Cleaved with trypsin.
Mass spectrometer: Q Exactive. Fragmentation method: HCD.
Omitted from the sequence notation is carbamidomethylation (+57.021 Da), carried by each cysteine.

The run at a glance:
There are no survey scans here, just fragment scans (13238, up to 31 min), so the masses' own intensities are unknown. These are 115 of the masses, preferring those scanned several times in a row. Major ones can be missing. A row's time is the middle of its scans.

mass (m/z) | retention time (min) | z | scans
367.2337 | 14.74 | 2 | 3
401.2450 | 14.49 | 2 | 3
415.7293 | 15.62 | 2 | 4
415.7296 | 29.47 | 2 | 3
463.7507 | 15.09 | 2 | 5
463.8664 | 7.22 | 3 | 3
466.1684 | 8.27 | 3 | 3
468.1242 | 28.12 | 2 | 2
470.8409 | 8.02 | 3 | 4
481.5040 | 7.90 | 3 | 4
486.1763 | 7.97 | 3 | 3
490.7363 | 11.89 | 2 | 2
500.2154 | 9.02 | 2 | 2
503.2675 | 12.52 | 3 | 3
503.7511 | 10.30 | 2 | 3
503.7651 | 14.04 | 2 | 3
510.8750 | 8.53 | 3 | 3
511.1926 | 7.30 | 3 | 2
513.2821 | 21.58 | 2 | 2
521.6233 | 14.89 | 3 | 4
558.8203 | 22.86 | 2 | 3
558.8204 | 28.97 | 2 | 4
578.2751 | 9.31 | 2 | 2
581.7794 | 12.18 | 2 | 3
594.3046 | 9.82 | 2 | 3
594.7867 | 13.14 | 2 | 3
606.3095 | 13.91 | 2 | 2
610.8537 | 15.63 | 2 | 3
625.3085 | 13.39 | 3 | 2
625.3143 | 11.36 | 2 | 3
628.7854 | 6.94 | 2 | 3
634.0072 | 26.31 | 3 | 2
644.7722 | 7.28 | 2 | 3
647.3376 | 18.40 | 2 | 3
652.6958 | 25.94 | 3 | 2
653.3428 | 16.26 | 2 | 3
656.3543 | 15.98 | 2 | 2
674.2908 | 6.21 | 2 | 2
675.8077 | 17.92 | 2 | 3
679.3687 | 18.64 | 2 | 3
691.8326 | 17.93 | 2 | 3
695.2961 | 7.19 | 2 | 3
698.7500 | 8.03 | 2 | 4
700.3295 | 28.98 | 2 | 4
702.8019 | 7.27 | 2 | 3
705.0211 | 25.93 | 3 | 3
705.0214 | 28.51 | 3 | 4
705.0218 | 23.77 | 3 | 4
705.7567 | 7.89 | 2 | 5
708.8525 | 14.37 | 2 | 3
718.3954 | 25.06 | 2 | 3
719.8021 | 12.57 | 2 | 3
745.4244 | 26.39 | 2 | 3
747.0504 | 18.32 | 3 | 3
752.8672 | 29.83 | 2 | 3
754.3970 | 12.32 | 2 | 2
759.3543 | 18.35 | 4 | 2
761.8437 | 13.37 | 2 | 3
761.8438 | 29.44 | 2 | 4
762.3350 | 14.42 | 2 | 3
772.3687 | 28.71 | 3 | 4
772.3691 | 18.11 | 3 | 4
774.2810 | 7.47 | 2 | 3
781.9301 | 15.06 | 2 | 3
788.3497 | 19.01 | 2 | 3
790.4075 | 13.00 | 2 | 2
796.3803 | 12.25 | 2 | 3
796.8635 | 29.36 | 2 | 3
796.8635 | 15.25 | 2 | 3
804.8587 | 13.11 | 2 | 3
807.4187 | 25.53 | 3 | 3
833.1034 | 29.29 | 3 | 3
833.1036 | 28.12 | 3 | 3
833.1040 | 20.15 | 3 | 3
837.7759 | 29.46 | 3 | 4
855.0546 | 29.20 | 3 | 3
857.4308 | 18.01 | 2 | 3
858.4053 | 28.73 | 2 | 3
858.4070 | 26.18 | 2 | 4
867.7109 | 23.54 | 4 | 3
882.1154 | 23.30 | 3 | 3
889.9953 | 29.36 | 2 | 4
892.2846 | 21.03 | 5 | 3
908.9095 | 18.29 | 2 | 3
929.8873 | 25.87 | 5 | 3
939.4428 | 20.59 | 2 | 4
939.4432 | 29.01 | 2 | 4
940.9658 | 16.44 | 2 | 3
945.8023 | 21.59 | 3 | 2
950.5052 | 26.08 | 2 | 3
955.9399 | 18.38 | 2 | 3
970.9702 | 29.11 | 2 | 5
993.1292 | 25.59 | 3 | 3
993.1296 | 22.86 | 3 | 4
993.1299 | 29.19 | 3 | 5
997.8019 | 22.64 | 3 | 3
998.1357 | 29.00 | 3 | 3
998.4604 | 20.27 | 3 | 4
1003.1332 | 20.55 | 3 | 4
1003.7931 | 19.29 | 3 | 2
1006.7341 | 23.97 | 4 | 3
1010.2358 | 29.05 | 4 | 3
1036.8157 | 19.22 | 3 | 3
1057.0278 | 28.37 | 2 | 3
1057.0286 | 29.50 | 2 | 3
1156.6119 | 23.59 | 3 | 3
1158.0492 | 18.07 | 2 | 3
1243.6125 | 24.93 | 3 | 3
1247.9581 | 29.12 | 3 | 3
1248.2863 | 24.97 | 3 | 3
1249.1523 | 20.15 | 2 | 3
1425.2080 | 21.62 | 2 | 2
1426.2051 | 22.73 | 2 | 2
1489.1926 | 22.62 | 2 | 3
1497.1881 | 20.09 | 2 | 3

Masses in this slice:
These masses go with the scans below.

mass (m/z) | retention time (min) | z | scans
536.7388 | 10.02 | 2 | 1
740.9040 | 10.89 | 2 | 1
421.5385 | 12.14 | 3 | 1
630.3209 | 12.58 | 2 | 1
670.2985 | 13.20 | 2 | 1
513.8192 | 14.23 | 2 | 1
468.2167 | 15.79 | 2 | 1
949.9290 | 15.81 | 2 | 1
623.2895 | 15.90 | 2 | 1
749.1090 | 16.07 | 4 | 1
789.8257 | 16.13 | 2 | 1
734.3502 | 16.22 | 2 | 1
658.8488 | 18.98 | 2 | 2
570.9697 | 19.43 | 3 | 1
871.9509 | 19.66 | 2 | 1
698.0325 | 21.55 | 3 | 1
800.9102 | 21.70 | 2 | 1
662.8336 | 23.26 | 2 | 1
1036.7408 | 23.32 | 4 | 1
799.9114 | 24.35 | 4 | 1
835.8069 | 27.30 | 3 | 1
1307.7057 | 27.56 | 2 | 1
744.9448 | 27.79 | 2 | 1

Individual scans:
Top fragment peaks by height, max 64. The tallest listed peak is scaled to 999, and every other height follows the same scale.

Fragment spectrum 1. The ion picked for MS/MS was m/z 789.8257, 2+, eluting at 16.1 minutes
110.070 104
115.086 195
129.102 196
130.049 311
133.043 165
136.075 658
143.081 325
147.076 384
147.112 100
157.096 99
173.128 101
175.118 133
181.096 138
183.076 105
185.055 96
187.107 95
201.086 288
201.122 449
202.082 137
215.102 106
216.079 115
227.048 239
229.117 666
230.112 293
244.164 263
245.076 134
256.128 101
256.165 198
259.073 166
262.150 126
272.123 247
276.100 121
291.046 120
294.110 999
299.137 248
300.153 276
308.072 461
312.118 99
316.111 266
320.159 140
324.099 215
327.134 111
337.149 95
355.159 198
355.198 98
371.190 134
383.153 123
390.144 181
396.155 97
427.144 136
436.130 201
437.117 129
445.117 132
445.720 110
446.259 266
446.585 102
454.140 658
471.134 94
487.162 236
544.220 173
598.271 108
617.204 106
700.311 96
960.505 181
Annotation:
147.076 y1
294.110 y2
454.140 y3
617.204 y4
229.117 b2
300.153 b3
544.220 b5
700.311 b7
130.049 y1-NH3
230.112 y2-CH4SO
276.100 y2-H2O
390.144 y3-CH4SO
436.130 y3-H2O
437.117 y3-NH3
201.122 a2
256.165 internal VGV
272.123 internal DVG
316.111 internal AED
320.159 internal GVY
371.190 internal DVGV
471.134 internal YCM(ox)
487.162 internal YYC
133.043 C(cam) immonium
136.075 Y immonium
Peptide call: VEAEDVGVYYCM(ox)Q (confidence 0.99)

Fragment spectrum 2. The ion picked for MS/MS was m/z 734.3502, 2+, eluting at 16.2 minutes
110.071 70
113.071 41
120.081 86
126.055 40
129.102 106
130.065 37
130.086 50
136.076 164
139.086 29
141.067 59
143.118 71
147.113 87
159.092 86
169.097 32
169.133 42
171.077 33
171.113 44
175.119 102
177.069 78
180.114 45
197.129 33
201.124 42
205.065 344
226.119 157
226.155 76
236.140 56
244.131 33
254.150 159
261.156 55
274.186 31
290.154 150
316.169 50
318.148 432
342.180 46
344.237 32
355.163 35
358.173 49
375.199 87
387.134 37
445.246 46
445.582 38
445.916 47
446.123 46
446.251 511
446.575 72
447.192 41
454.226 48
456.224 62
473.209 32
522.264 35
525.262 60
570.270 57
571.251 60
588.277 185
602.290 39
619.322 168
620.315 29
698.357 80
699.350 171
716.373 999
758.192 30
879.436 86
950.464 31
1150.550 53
Annotation:
147.113 y1
261.156 y2
375.199 y3
522.264 y4
619.322 y5
716.373 y6
879.436 y7
950.464 y8
1150.550 y10
205.065 b2
318.148 b3
447.192 b4
129.102 y1-H2O
130.086 y1-NH3
244.131 y2-NH3
358.173 y3-NH3
602.290 y5-NH3
699.350 y6-NH3
141.067 b2-CH4SO
254.150 b3-CH4SO
571.251 b6-H2O
177.069 a2
290.154 a3
143.118 internal GI-CO
171.113 internal GI
342.180 internal PPF
456.224 internal PPFN
570.270 internal PPFNN
120.081 F immonium
136.076 Y immonium
Peptide call: M(ox)GIEAAYPPFNNK (confidence 0.99)

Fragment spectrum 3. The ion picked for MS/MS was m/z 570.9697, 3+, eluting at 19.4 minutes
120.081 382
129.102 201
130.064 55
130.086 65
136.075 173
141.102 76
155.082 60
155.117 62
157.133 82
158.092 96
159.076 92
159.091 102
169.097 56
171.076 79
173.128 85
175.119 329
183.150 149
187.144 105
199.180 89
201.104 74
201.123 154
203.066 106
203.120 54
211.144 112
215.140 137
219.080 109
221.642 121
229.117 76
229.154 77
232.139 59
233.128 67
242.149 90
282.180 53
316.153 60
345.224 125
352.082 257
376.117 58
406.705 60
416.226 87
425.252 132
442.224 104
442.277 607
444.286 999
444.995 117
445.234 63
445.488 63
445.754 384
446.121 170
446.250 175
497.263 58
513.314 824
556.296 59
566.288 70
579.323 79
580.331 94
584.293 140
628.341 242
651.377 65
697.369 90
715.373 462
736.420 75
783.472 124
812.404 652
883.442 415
Annotation:
175.119 y1
232.139 y2
345.224 y3
442.277 y4
221.642 y4++
513.314 y5
628.341 y6
715.373 y7
497.263 b4
584.293 b5
812.404 b7
406.705 b7++
883.442 b8
442.224 b8++
158.092 y1-NH3
425.252 y4-NH3
566.288 b5-H2O
556.296 a5
141.102 internal AP-CO
155.082 internal PG
169.097 internal AP
173.128 internal SL-CO
183.150 internal PL-CO
201.123 internal SL
203.066 internal SD
211.144 internal PL
229.117 internal LD
282.180 internal APL
316.153 internal SLD
159.091 W immonium
Peptide call: RPGWSLDALSDAPLGR (confidence 0.99)

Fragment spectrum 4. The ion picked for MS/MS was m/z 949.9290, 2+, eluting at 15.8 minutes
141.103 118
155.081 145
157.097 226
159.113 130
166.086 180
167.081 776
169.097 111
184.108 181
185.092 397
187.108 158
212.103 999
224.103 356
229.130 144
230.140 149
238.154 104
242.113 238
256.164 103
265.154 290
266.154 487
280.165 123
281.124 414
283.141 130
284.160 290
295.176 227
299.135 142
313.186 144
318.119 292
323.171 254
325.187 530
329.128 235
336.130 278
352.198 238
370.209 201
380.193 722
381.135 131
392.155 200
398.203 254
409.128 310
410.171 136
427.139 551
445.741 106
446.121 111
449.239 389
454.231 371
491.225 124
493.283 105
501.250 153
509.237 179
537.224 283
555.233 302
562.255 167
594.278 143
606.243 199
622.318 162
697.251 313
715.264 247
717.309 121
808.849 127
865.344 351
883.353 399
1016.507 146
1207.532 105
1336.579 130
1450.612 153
Annotation:
166.086 y1
265.154 y2
449.239 y4
1016.507 y10
427.139 b3
555.233 b4
715.264 b5
883.353 b7
1207.532 b10
1336.579 b11
1450.612 b13
409.128 b3-H2O
537.224 b4-H2O
697.251 b5-H2O
865.344 b7-H2O
808.849 b15-H2O++
212.103 internal GGP
224.103 internal GPS-H2O
242.113 internal GPS
283.141 internal APN
284.160 internal PSV
299.135 internal GGPS
325.187 internal PNL
329.128 internal CPA
380.193 internal PAPN
454.231 internal PNLE
622.318 internal PAPNLE
Peptide call: ECHKCPAPNLEGGPSVF (confidence 0.99)

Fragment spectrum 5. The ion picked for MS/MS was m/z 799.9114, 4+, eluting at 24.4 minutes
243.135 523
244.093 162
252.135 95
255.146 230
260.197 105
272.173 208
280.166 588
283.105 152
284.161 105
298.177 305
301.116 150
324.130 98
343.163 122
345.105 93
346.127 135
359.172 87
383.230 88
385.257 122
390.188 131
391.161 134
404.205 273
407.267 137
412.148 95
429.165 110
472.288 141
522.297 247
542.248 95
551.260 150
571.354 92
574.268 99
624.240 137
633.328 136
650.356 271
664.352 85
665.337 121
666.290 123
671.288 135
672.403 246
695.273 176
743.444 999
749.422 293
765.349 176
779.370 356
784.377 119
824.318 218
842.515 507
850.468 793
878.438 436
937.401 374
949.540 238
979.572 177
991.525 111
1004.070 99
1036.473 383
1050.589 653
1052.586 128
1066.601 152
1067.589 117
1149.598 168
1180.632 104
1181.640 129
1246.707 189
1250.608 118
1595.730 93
Annotation:
260.197 y2
407.267 y3
522.297 y4
650.356 y5
749.422 y6
850.468 y7
949.540 y8
1050.589 y9
1246.707 y11
243.135 b2
633.328 y5-NH3
671.288 b6-H2O
784.377 b7-H2O
280.166 internal PVT-H2O
298.177 internal PVT
301.116 internal QGD
324.130 internal AHD
343.163 internal VQD
346.127 internal ESE
391.161 internal QDF
Peptide call: LESEETIVLEAHDAQGDIPVTVTVQDFLK (confidence 0.90)

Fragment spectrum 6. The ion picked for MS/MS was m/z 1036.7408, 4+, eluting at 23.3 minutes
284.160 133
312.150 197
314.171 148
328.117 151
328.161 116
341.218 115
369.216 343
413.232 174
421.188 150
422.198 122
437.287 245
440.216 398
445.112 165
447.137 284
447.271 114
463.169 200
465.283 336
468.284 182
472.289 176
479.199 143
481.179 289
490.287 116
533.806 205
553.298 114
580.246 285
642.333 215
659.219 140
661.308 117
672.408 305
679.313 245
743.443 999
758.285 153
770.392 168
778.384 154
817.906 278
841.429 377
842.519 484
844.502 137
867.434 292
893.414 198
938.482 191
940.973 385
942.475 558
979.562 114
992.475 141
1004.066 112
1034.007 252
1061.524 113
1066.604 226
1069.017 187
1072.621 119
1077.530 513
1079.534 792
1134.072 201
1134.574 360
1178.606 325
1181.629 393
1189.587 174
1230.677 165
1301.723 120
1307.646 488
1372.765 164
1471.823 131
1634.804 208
Annotation: -
Peptide call: none found

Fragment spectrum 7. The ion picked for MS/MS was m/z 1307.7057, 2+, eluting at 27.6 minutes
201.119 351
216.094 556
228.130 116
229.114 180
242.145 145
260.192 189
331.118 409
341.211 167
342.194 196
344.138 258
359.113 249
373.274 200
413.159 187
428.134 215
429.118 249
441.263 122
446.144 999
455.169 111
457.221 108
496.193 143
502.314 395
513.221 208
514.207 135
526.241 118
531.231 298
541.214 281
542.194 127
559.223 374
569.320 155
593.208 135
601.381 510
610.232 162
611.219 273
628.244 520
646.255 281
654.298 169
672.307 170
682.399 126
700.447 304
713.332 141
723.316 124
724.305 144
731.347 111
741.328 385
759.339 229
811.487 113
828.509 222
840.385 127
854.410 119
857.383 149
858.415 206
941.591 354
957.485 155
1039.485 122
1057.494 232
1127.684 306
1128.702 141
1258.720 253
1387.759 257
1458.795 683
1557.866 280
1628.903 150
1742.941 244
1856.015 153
Annotation:
260.192 y2
373.274 y3
502.314 y4
601.381 y5
700.447 y6
828.509 y7
941.591 y8
1127.684 y10
1258.720 y11
1387.759 y12
1458.795 y13
1557.866 y14
1628.903 y15
1742.941 y16
1856.015 y17
201.119 b2
531.231 b5
646.255 b6
759.339 b7
1057.494 b10
513.221 b5-H2O
514.207 b5-NH3
628.244 b6-H2O
741.328 b7-H2O
854.410 b8-H2O
1039.485 b10-H2O
731.347 a7
216.094 internal SQ
228.130 internal LN
229.114 internal DI
242.145 internal LQ
331.118 internal SQD
341.211 internal ILN
342.194 internal DIL
344.138 internal DDI
359.113 internal QDD
441.263 internal VVEL
446.144 internal SQDD
457.221 internal DDIL
Peptide call: SISQDDILNAVAEMSVLQVVELIK (confidence 0.99)

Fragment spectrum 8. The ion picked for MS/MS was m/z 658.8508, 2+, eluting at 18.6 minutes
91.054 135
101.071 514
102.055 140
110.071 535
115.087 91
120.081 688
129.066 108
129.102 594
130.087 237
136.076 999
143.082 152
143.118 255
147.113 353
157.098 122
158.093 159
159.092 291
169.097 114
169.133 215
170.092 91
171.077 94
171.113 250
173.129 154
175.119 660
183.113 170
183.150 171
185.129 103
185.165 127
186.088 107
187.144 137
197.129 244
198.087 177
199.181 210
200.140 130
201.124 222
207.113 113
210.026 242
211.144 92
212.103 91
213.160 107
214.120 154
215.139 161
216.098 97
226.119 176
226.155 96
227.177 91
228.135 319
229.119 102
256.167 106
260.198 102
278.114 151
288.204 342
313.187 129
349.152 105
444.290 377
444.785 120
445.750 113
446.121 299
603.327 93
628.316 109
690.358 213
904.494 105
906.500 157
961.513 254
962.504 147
Annotation:
175.119 y1
288.204 y2
603.327 y4
690.358 y5
904.494 y7
961.513 y8
129.066 b2
228.135 b3
158.093 y1-NH3
101.071 a2
200.140 a3
102.055 E immonium
159.092 W immonium
Peptide call: AGVQGTLSWELR (confidence 0.99)

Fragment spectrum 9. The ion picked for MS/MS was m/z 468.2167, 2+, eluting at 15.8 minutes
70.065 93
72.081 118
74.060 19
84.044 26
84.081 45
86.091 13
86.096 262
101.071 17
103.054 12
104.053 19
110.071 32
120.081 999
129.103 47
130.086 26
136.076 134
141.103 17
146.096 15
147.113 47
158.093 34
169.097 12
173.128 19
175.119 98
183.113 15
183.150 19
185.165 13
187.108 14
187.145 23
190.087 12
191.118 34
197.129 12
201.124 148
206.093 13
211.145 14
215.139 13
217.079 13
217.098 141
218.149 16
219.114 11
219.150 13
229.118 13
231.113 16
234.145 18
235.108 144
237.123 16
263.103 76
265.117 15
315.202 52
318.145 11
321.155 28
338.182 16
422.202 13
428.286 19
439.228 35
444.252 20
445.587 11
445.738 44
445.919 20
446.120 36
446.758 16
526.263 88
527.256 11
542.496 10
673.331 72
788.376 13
Annotation:
175.119 y1
338.182 y2
439.228 y3
526.263 y4
673.331 y5
263.103 b2
158.093 y1-NH3
321.155 y2-NH3
422.202 y3-NH3
235.108 a2
237.123 internal TY-CO
265.117 internal TY
74.060 T immonium
120.081 F immonium
136.076 Y immonium
Peptide call: FDFSTYR (confidence 0.99)

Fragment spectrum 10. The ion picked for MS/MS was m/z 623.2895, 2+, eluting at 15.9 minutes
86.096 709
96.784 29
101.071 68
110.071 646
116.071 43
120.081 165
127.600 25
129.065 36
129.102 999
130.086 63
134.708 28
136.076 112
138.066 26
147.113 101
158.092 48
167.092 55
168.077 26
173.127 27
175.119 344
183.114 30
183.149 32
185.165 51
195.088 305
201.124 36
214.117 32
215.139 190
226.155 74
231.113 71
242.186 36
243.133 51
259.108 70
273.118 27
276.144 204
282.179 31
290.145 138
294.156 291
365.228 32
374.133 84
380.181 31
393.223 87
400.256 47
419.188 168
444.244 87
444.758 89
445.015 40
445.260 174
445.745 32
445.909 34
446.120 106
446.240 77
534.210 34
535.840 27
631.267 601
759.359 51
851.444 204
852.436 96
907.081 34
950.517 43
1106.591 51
Annotation:
175.119 y1
290.145 y2
419.188 y3
534.210 y4
631.267 y5
759.359 y6
380.181 y6++
259.108 b2
374.133 b3
158.092 y1-NH3
273.118 y2-NH3
231.113 a2
86.096 L/I immonium
101.071 Q immonium
120.081 F immonium
Peptide call: (pyro)-QFDLKPDEDR (confidence 0.99)

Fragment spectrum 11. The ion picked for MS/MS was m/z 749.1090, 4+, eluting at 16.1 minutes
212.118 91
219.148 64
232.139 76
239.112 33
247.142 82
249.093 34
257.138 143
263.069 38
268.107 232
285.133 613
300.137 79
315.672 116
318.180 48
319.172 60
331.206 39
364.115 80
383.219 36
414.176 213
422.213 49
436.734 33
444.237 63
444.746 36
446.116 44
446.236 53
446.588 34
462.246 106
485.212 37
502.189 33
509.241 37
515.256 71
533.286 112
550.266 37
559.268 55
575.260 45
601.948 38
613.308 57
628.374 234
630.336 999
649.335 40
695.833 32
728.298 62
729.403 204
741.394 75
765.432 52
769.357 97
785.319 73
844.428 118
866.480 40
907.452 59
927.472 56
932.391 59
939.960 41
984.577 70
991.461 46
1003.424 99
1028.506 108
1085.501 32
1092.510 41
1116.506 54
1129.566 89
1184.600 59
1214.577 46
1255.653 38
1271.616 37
Annotation:
232.139 y2
331.206 y3
462.246 y4
533.286 y5
630.336 y6
315.672 y6++
729.403 y7
844.428 y8
991.461 y9
1092.510 y10
285.133 b2
414.176 b3
485.212 b4
728.298 b6
785.319 b7
932.391 b8
1003.424 b9
1116.506 b10
769.357 b14++
444.237 y4-H2O
613.308 y6-NH3
927.472 y9-CH4SO
1184.600 y12-CH4SO
257.138 a2
263.069 internal M(ox)D
300.137 internal PAM
364.115 internal TM(ox)D
422.213 internal HGIN
Peptide call: FHEAQDGFAIHGINHAGVTM(ox)DVPAMVGR (confidence 0.99)

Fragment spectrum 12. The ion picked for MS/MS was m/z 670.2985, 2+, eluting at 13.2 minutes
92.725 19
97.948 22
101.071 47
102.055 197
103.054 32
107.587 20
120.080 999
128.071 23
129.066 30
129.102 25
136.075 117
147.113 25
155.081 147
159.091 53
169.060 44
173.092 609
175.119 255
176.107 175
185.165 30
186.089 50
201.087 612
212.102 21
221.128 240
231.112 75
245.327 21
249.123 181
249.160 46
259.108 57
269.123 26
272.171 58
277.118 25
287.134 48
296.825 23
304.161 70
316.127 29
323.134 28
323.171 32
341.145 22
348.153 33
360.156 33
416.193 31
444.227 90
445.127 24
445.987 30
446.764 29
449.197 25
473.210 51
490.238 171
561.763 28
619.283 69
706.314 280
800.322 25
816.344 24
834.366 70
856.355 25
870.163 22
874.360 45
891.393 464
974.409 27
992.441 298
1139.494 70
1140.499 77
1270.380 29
Annotation:
175.119 y1
304.161 y2
490.238 y3
619.283 y4
706.314 y5
834.366 y6
891.393 y7
992.441 y8
201.087 b2
348.153 b3
287.134 y2-NH3
473.210 y3-NH3
874.360 y7-NH3
173.092 a2
186.089 internal GQ
221.128 internal FT-CO
231.112 internal FT-H2O
249.123 internal FT
259.108 internal EF-H2O
277.118 internal EF
316.127 internal EW
101.071 Q immonium
102.055 E immonium
120.080 F immonium
159.091 W immonium
Peptide call: AEFTGQSEWER (confidence 0.99)

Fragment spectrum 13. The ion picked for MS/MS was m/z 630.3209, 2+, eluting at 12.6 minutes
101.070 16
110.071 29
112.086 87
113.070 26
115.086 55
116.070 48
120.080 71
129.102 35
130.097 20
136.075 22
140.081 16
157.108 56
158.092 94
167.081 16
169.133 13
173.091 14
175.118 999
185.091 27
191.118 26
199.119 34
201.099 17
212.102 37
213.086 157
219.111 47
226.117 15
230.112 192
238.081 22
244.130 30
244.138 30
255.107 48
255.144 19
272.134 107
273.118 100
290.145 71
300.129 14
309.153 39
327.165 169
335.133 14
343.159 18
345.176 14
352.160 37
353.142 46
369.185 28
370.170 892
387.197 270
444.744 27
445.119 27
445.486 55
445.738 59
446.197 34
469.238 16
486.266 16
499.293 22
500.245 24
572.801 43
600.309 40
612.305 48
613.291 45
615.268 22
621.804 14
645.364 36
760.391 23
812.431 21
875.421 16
Annotation:
175.118 y1
645.364 y6
760.391 y7
875.421 y8
572.801 y10++
272.134 b2
500.245 b4
615.268 b5
157.108 y1-H2O
158.092 y1-NH3
255.107 b2-NH3
244.138 a2
621.804 prec-NH3++
112.086 R-NH3 immonium
Peptide call: DRIDDALNATR (confidence 0.99)

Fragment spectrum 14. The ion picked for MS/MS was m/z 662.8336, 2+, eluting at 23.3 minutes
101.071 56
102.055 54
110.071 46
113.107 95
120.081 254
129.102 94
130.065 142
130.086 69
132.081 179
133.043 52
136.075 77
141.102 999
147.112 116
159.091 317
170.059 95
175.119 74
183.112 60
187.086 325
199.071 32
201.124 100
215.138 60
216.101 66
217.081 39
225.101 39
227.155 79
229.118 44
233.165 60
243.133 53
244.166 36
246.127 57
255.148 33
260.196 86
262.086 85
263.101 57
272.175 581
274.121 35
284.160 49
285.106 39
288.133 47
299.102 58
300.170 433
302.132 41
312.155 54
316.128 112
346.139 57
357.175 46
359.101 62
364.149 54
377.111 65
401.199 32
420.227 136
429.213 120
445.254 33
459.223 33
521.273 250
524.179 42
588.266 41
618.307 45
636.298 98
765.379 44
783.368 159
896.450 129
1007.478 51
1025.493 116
Annotation:
147.112 y1
260.196 y2
420.227 y3
521.273 y4
636.298 y5
783.368 y6
896.450 y7
1025.493 y8
300.170 b2
429.213 b3
129.102 y1-H2O
130.086 y1-NH3
1007.478 y8-H2O
272.175 a2
199.071 internal DT-H2O
215.138 internal EL-CO
217.081 internal DT
243.133 internal EL
246.127 internal CI-CO
262.086 internal TC
263.101 internal FD
274.121 internal CI
288.133 internal WE-CO
316.128 internal WE
346.139 internal FDT-H2O
359.101 internal DTC-H2O
364.149 internal FDT
377.111 internal DTC
524.179 internal FDTC
102.055 E immonium
120.081 F immonium
133.043 C(cam) immonium
159.091 W immonium
Peptide call: LWELFDTCIK (confidence 0.99)

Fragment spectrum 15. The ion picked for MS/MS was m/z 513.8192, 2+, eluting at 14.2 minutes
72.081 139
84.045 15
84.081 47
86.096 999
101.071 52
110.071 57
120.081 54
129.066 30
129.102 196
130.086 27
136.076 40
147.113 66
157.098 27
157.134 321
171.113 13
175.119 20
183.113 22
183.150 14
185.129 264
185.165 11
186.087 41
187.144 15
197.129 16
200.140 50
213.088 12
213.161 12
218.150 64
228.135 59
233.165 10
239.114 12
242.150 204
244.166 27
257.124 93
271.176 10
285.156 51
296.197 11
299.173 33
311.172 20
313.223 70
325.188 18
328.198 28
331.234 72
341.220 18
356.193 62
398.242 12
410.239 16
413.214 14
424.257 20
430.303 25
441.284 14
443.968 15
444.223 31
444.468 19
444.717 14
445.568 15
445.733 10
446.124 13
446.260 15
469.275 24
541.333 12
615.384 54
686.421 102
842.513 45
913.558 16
Annotation:
147.113 y1
218.150 y2
331.234 y3
430.303 y4
615.384 y6
686.421 y7
842.513 y9
185.129 b2
242.150 b3
341.220 b4
469.275 b6
129.102 y1-H2O
130.086 y1-NH3
200.140 y2-H2O
313.223 y3-H2O
541.333 y5-NH3
157.134 a2
441.284 a6
129.066 internal AG
157.098 internal GV
171.113 internal VA
185.165 internal VL-CO
186.087 internal GQ
213.161 internal VL
228.135 internal QV
257.124 internal AGQ
285.156 internal GQV
299.173 internal AGVA
356.193 internal VAGQ
398.242 internal GQVL
72.081 V immonium
84.045 Q-NH3 immonium
84.081 K-NH3 immonium
86.096 L/I immonium
101.071 Q immonium
Peptide call: IAGVAGQVLAK (confidence 0.99)

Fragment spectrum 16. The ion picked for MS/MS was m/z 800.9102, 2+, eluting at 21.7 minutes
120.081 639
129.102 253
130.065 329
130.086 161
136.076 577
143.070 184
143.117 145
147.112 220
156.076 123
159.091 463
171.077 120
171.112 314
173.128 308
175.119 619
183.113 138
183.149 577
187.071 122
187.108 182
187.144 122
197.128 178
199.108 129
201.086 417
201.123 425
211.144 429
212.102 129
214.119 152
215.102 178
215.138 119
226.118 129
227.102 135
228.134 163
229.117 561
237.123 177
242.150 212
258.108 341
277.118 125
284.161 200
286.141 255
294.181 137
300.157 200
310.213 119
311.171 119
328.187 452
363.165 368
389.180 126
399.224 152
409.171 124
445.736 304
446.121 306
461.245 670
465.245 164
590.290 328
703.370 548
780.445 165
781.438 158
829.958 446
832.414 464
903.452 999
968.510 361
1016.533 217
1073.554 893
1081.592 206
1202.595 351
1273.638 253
Annotation:
175.119 y1
461.245 y5
590.290 y6
703.370 y7
832.414 y8
903.452 y9
1016.533 y10
1073.554 y11
1202.595 y12
1273.638 y13
229.117 b2
328.187 b3
399.224 b4
201.123 a2
242.150 internal GLA
258.108 internal AEG
286.141 internal DVA
300.157 internal VAE
Peptide call: LDVAEGLAELEGSAAR (confidence 0.99)

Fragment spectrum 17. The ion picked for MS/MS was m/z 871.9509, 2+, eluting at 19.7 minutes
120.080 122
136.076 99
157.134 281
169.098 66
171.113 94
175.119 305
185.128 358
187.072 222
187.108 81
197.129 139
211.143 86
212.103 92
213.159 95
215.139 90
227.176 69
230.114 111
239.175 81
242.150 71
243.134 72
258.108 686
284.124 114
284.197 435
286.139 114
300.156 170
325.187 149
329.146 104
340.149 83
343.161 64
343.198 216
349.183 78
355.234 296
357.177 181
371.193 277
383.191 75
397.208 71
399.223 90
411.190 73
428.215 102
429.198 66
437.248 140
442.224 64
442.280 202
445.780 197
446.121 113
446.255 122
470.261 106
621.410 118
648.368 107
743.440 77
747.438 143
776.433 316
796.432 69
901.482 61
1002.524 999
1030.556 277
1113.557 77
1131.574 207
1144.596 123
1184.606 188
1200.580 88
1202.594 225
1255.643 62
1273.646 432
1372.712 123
Annotation:
175.119 y1
437.248 y3
776.433 y6
1002.524 y8
1131.574 y9
1202.594 y10
1273.646 y11
1372.712 y12
187.072 b2
258.108 b3
371.193 b4
470.261 b5
1113.557 y9-H2O
1184.606 y10-H2O
1255.643 y11-H2O
230.114 a3
343.198 a4
157.134 internal AI-CO
171.113 internal VA
185.128 internal AI
211.143 internal PL
213.159 internal IV
215.139 internal LE-CO
242.150 internal VAA
243.134 internal LE
284.197 internal AIV
300.156 internal DAI
355.234 internal AIVA
399.223 internal DAIV
136.076 Y immonium
Peptide call: ADAIVAAEPEPLEYVR (confidence 0.99)

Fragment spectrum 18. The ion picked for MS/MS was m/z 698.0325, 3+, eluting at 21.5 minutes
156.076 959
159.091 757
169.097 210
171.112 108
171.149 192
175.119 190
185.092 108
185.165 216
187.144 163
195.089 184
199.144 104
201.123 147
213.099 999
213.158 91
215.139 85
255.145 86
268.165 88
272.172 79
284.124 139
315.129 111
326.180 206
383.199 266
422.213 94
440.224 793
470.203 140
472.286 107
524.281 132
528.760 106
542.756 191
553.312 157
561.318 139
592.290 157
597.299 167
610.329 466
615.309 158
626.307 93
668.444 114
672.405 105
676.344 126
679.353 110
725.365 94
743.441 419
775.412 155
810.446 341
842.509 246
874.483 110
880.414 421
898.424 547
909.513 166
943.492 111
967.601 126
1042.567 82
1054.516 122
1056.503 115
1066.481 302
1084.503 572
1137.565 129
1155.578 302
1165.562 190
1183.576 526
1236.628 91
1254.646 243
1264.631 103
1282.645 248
Annotation:
156.076 y1
213.099 y2
326.180 y3
383.199 y4
440.224 y5
553.312 y6
610.329 y7
810.446 y9
909.513 y10
615.309 b5
898.424 b8
1084.503 b9
542.756 b9++
1183.576 b10
592.290 b10++
1282.645 b11
195.089 y2-H2O
679.353 y8-H2O
597.299 b5-H2O
880.414 b8-H2O
1165.562 b10-H2O
1264.631 b11-H2O
1056.503 a9
1155.578 a10
1254.646 a11
171.112 internal GI
171.149 internal VV-CO
185.165 internal VI-CO
199.144 internal VV
201.123 internal IS
213.158 internal VI
284.124 internal PGE
470.203 internal PGEW
159.091 W immonium
Peptide call: ETEVRPGEWVVISGIGGLGH (confidence 0.99)

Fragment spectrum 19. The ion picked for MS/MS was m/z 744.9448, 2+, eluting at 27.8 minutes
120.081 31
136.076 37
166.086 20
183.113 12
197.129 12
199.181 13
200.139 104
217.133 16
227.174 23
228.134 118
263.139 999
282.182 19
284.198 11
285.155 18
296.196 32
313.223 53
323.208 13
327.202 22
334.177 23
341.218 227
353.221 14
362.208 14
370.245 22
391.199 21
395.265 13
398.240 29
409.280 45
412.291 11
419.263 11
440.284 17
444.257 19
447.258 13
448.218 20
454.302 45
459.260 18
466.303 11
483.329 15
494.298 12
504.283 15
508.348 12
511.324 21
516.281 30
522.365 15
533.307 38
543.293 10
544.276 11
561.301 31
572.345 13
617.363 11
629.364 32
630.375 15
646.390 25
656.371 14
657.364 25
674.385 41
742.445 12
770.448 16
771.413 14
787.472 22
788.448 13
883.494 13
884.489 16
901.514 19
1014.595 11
Annotation:
166.086 y1
263.139 y2
362.208 y3
228.134 b2
341.218 b3
454.302 b4
617.363 b5
674.385 b6
787.472 b7
901.514 b9
1014.595 b10
323.208 b3-H2O
656.371 b6-H2O
657.364 b6-NH3
770.448 b7-NH3
884.489 b9-NH3
200.139 a2
313.223 a3
646.390 a6
197.129 internal VP
199.181 internal LL-CO
227.174 internal LL
284.198 internal GIL
285.155 internal GLGG
334.177 internal IYG
391.199 internal YGLG
447.258 internal LIYG
120.081 F immonium
136.076 Y immonium
Peptide call: NLLIYGLGGILVPF (confidence 0.99)

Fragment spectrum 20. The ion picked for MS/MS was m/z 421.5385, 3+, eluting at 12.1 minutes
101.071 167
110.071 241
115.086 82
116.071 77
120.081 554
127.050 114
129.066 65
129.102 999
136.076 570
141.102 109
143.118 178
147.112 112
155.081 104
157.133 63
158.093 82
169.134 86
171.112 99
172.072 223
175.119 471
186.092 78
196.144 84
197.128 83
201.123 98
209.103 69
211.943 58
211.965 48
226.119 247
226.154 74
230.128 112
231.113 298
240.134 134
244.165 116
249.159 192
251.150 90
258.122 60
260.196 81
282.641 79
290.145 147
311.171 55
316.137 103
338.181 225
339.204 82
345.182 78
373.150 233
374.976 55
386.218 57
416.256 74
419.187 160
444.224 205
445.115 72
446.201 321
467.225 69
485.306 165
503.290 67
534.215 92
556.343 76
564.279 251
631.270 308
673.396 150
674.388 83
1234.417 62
Against scan 10, the neutral mass is about 17.03 Da heavier. The peaks in common include scan 10's y1, y2, y3, y4 and y5.
Annotation:
175.119 y1
290.145 y2
419.187 y3
534.215 y4
631.270 y5
316.137 y5++
158.093 y1-NH3
258.122 b2-H2O
373.150 b3-H2O
101.071 a1
120.081 F immonium
Peptide call: QFDLKPDEDR (confidence 0.99)

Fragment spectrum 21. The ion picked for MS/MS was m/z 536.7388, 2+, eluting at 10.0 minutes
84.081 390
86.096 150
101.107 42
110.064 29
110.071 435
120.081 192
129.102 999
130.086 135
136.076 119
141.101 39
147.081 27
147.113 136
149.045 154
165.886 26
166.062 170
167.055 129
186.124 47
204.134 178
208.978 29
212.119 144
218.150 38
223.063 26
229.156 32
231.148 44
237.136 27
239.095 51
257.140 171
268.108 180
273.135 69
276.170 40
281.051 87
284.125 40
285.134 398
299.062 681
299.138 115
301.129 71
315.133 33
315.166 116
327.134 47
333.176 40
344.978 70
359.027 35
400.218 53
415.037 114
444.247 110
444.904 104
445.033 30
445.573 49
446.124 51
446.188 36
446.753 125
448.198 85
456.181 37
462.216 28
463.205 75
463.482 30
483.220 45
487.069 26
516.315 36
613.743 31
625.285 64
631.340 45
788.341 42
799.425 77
Annotation:
147.113 y1
204.134 y2
333.176 y3
462.216 y4
625.285 y5
788.341 y6
463.205 y7++
285.134 b2
448.198 b3
129.102 y1-H2O
130.086 y1-NH3
186.124 y2-H2O
315.166 y3-H2O
257.140 a2
84.081 K-NH3 immonium
101.107 K immonium
110.071 H immonium
120.081 F immonium
136.076 Y immonium
Peptide call: FHYYEEGK (confidence 0.99)

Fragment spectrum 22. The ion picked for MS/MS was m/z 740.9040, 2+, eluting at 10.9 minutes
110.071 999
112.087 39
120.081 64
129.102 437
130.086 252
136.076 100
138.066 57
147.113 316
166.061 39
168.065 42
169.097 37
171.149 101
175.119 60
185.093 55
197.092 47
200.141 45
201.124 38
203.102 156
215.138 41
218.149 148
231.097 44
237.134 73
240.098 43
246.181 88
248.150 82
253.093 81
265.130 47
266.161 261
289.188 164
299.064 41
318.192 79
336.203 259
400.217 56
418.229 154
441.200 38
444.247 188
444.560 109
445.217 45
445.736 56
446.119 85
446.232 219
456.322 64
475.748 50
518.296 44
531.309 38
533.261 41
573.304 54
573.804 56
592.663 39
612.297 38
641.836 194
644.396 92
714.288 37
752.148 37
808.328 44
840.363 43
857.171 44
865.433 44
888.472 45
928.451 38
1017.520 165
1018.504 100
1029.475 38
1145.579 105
Annotation:
147.113 y1
218.149 y2
289.188 y3
418.229 y4
531.309 y5
644.396 y6
888.472 y8
1017.520 y9
573.304 y10++
641.836 y11++
336.203 b3
475.748 b8++
129.102 y1-H2O
130.086 y1-NH3
200.141 y2-H2O
201.124 y2-NH3
400.217 y4-H2O
318.192 b3-H2O
171.149 a2
237.134 internal VH
266.161 internal HK
110.071 H immonium
573.804 y10++ M+1
Peptide call: VVHKEEDLIEAAK (confidence 0.99)

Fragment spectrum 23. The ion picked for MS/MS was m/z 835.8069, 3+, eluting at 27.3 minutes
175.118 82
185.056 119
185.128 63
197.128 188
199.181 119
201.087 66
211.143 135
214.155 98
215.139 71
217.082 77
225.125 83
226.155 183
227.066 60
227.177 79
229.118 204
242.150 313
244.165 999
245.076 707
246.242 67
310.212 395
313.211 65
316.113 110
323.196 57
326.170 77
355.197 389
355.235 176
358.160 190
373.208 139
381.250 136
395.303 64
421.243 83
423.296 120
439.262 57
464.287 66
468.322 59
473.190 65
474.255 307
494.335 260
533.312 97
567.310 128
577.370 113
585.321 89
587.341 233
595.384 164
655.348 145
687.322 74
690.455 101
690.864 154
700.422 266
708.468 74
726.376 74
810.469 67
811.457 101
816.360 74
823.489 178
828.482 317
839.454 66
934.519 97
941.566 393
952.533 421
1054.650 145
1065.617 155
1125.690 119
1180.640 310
Annotation:
244.165 y2
373.208 y3
474.255 y4
587.341 y5
700.422 y6
828.482 y7
941.566 y8
1054.650 y9
1125.690 y10
211.143 b2
310.212 b3
423.296 b4
494.335 b5
595.384 b6
708.468 b7
823.489 b8
952.533 b9
1065.617 b10
1180.640 b11
226.155 y2-H2O
355.197 y3-H2O
229.118 y4-NH3++
810.469 y7-H2O
811.457 y7-NH3
577.370 b6-H2O
690.455 b7-H2O
934.519 b9-H2O
395.303 a4
185.128 internal LA
197.128 internal PV
199.181 internal LI-CO
201.087 internal EA
214.155 internal IQ-CO
215.139 internal TL
217.082 internal DE-CO
227.066 internal DE-H2O
227.177 internal LI
242.150 internal IQ
245.076 internal DE
316.113 internal DEA
355.235 internal LIQ
358.160 internal LDE
381.250 internal PVLA
473.190 internal DELD
Peptide call: LPVLATLDELDEAALIQILTEPK (confidence 0.95)

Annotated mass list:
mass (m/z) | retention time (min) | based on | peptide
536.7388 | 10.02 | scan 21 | FHYYEEGK
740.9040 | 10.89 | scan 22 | VVHKEEDLIEAAK
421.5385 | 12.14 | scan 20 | QFDLKPDEDR
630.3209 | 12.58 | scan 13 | DRIDDALNATR
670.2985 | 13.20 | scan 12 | AEFTGQSEWER
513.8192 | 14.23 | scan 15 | IAGVAGQVLAK
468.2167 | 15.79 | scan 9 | FDFSTYR
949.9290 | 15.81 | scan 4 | ECHKCPAPNLEGGPSVF
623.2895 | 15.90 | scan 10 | (pyro)-QFDLKPDEDR
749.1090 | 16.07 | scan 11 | FHEAQDGFAIHGINHAGVTM(ox)DVPAMVGR
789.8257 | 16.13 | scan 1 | VEAEDVGVYYCM(ox)Q
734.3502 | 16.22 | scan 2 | M(ox)GIEAAYPPFNNK
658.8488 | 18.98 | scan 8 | AGVQGTLSWELR
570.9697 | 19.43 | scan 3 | RPGWSLDALSDAPLGR
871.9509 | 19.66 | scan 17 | ADAIVAAEPEPLEYVR
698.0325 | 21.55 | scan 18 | ETEVRPGEWVVISGIGGLGH
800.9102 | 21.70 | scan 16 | LDVAEGLAELEGSAAR
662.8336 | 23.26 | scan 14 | LWELFDTCIK
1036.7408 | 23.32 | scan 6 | unknown
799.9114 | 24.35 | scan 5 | LESEETIVLEAHDAQGDIPVTVTVQDFLK
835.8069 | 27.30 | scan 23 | LPVLATLDELDEAALIQILTEPK
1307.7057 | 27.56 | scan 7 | SISQDDILNAVAEMSVLQVVELIK
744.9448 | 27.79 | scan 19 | NLLIYGLGGILVPF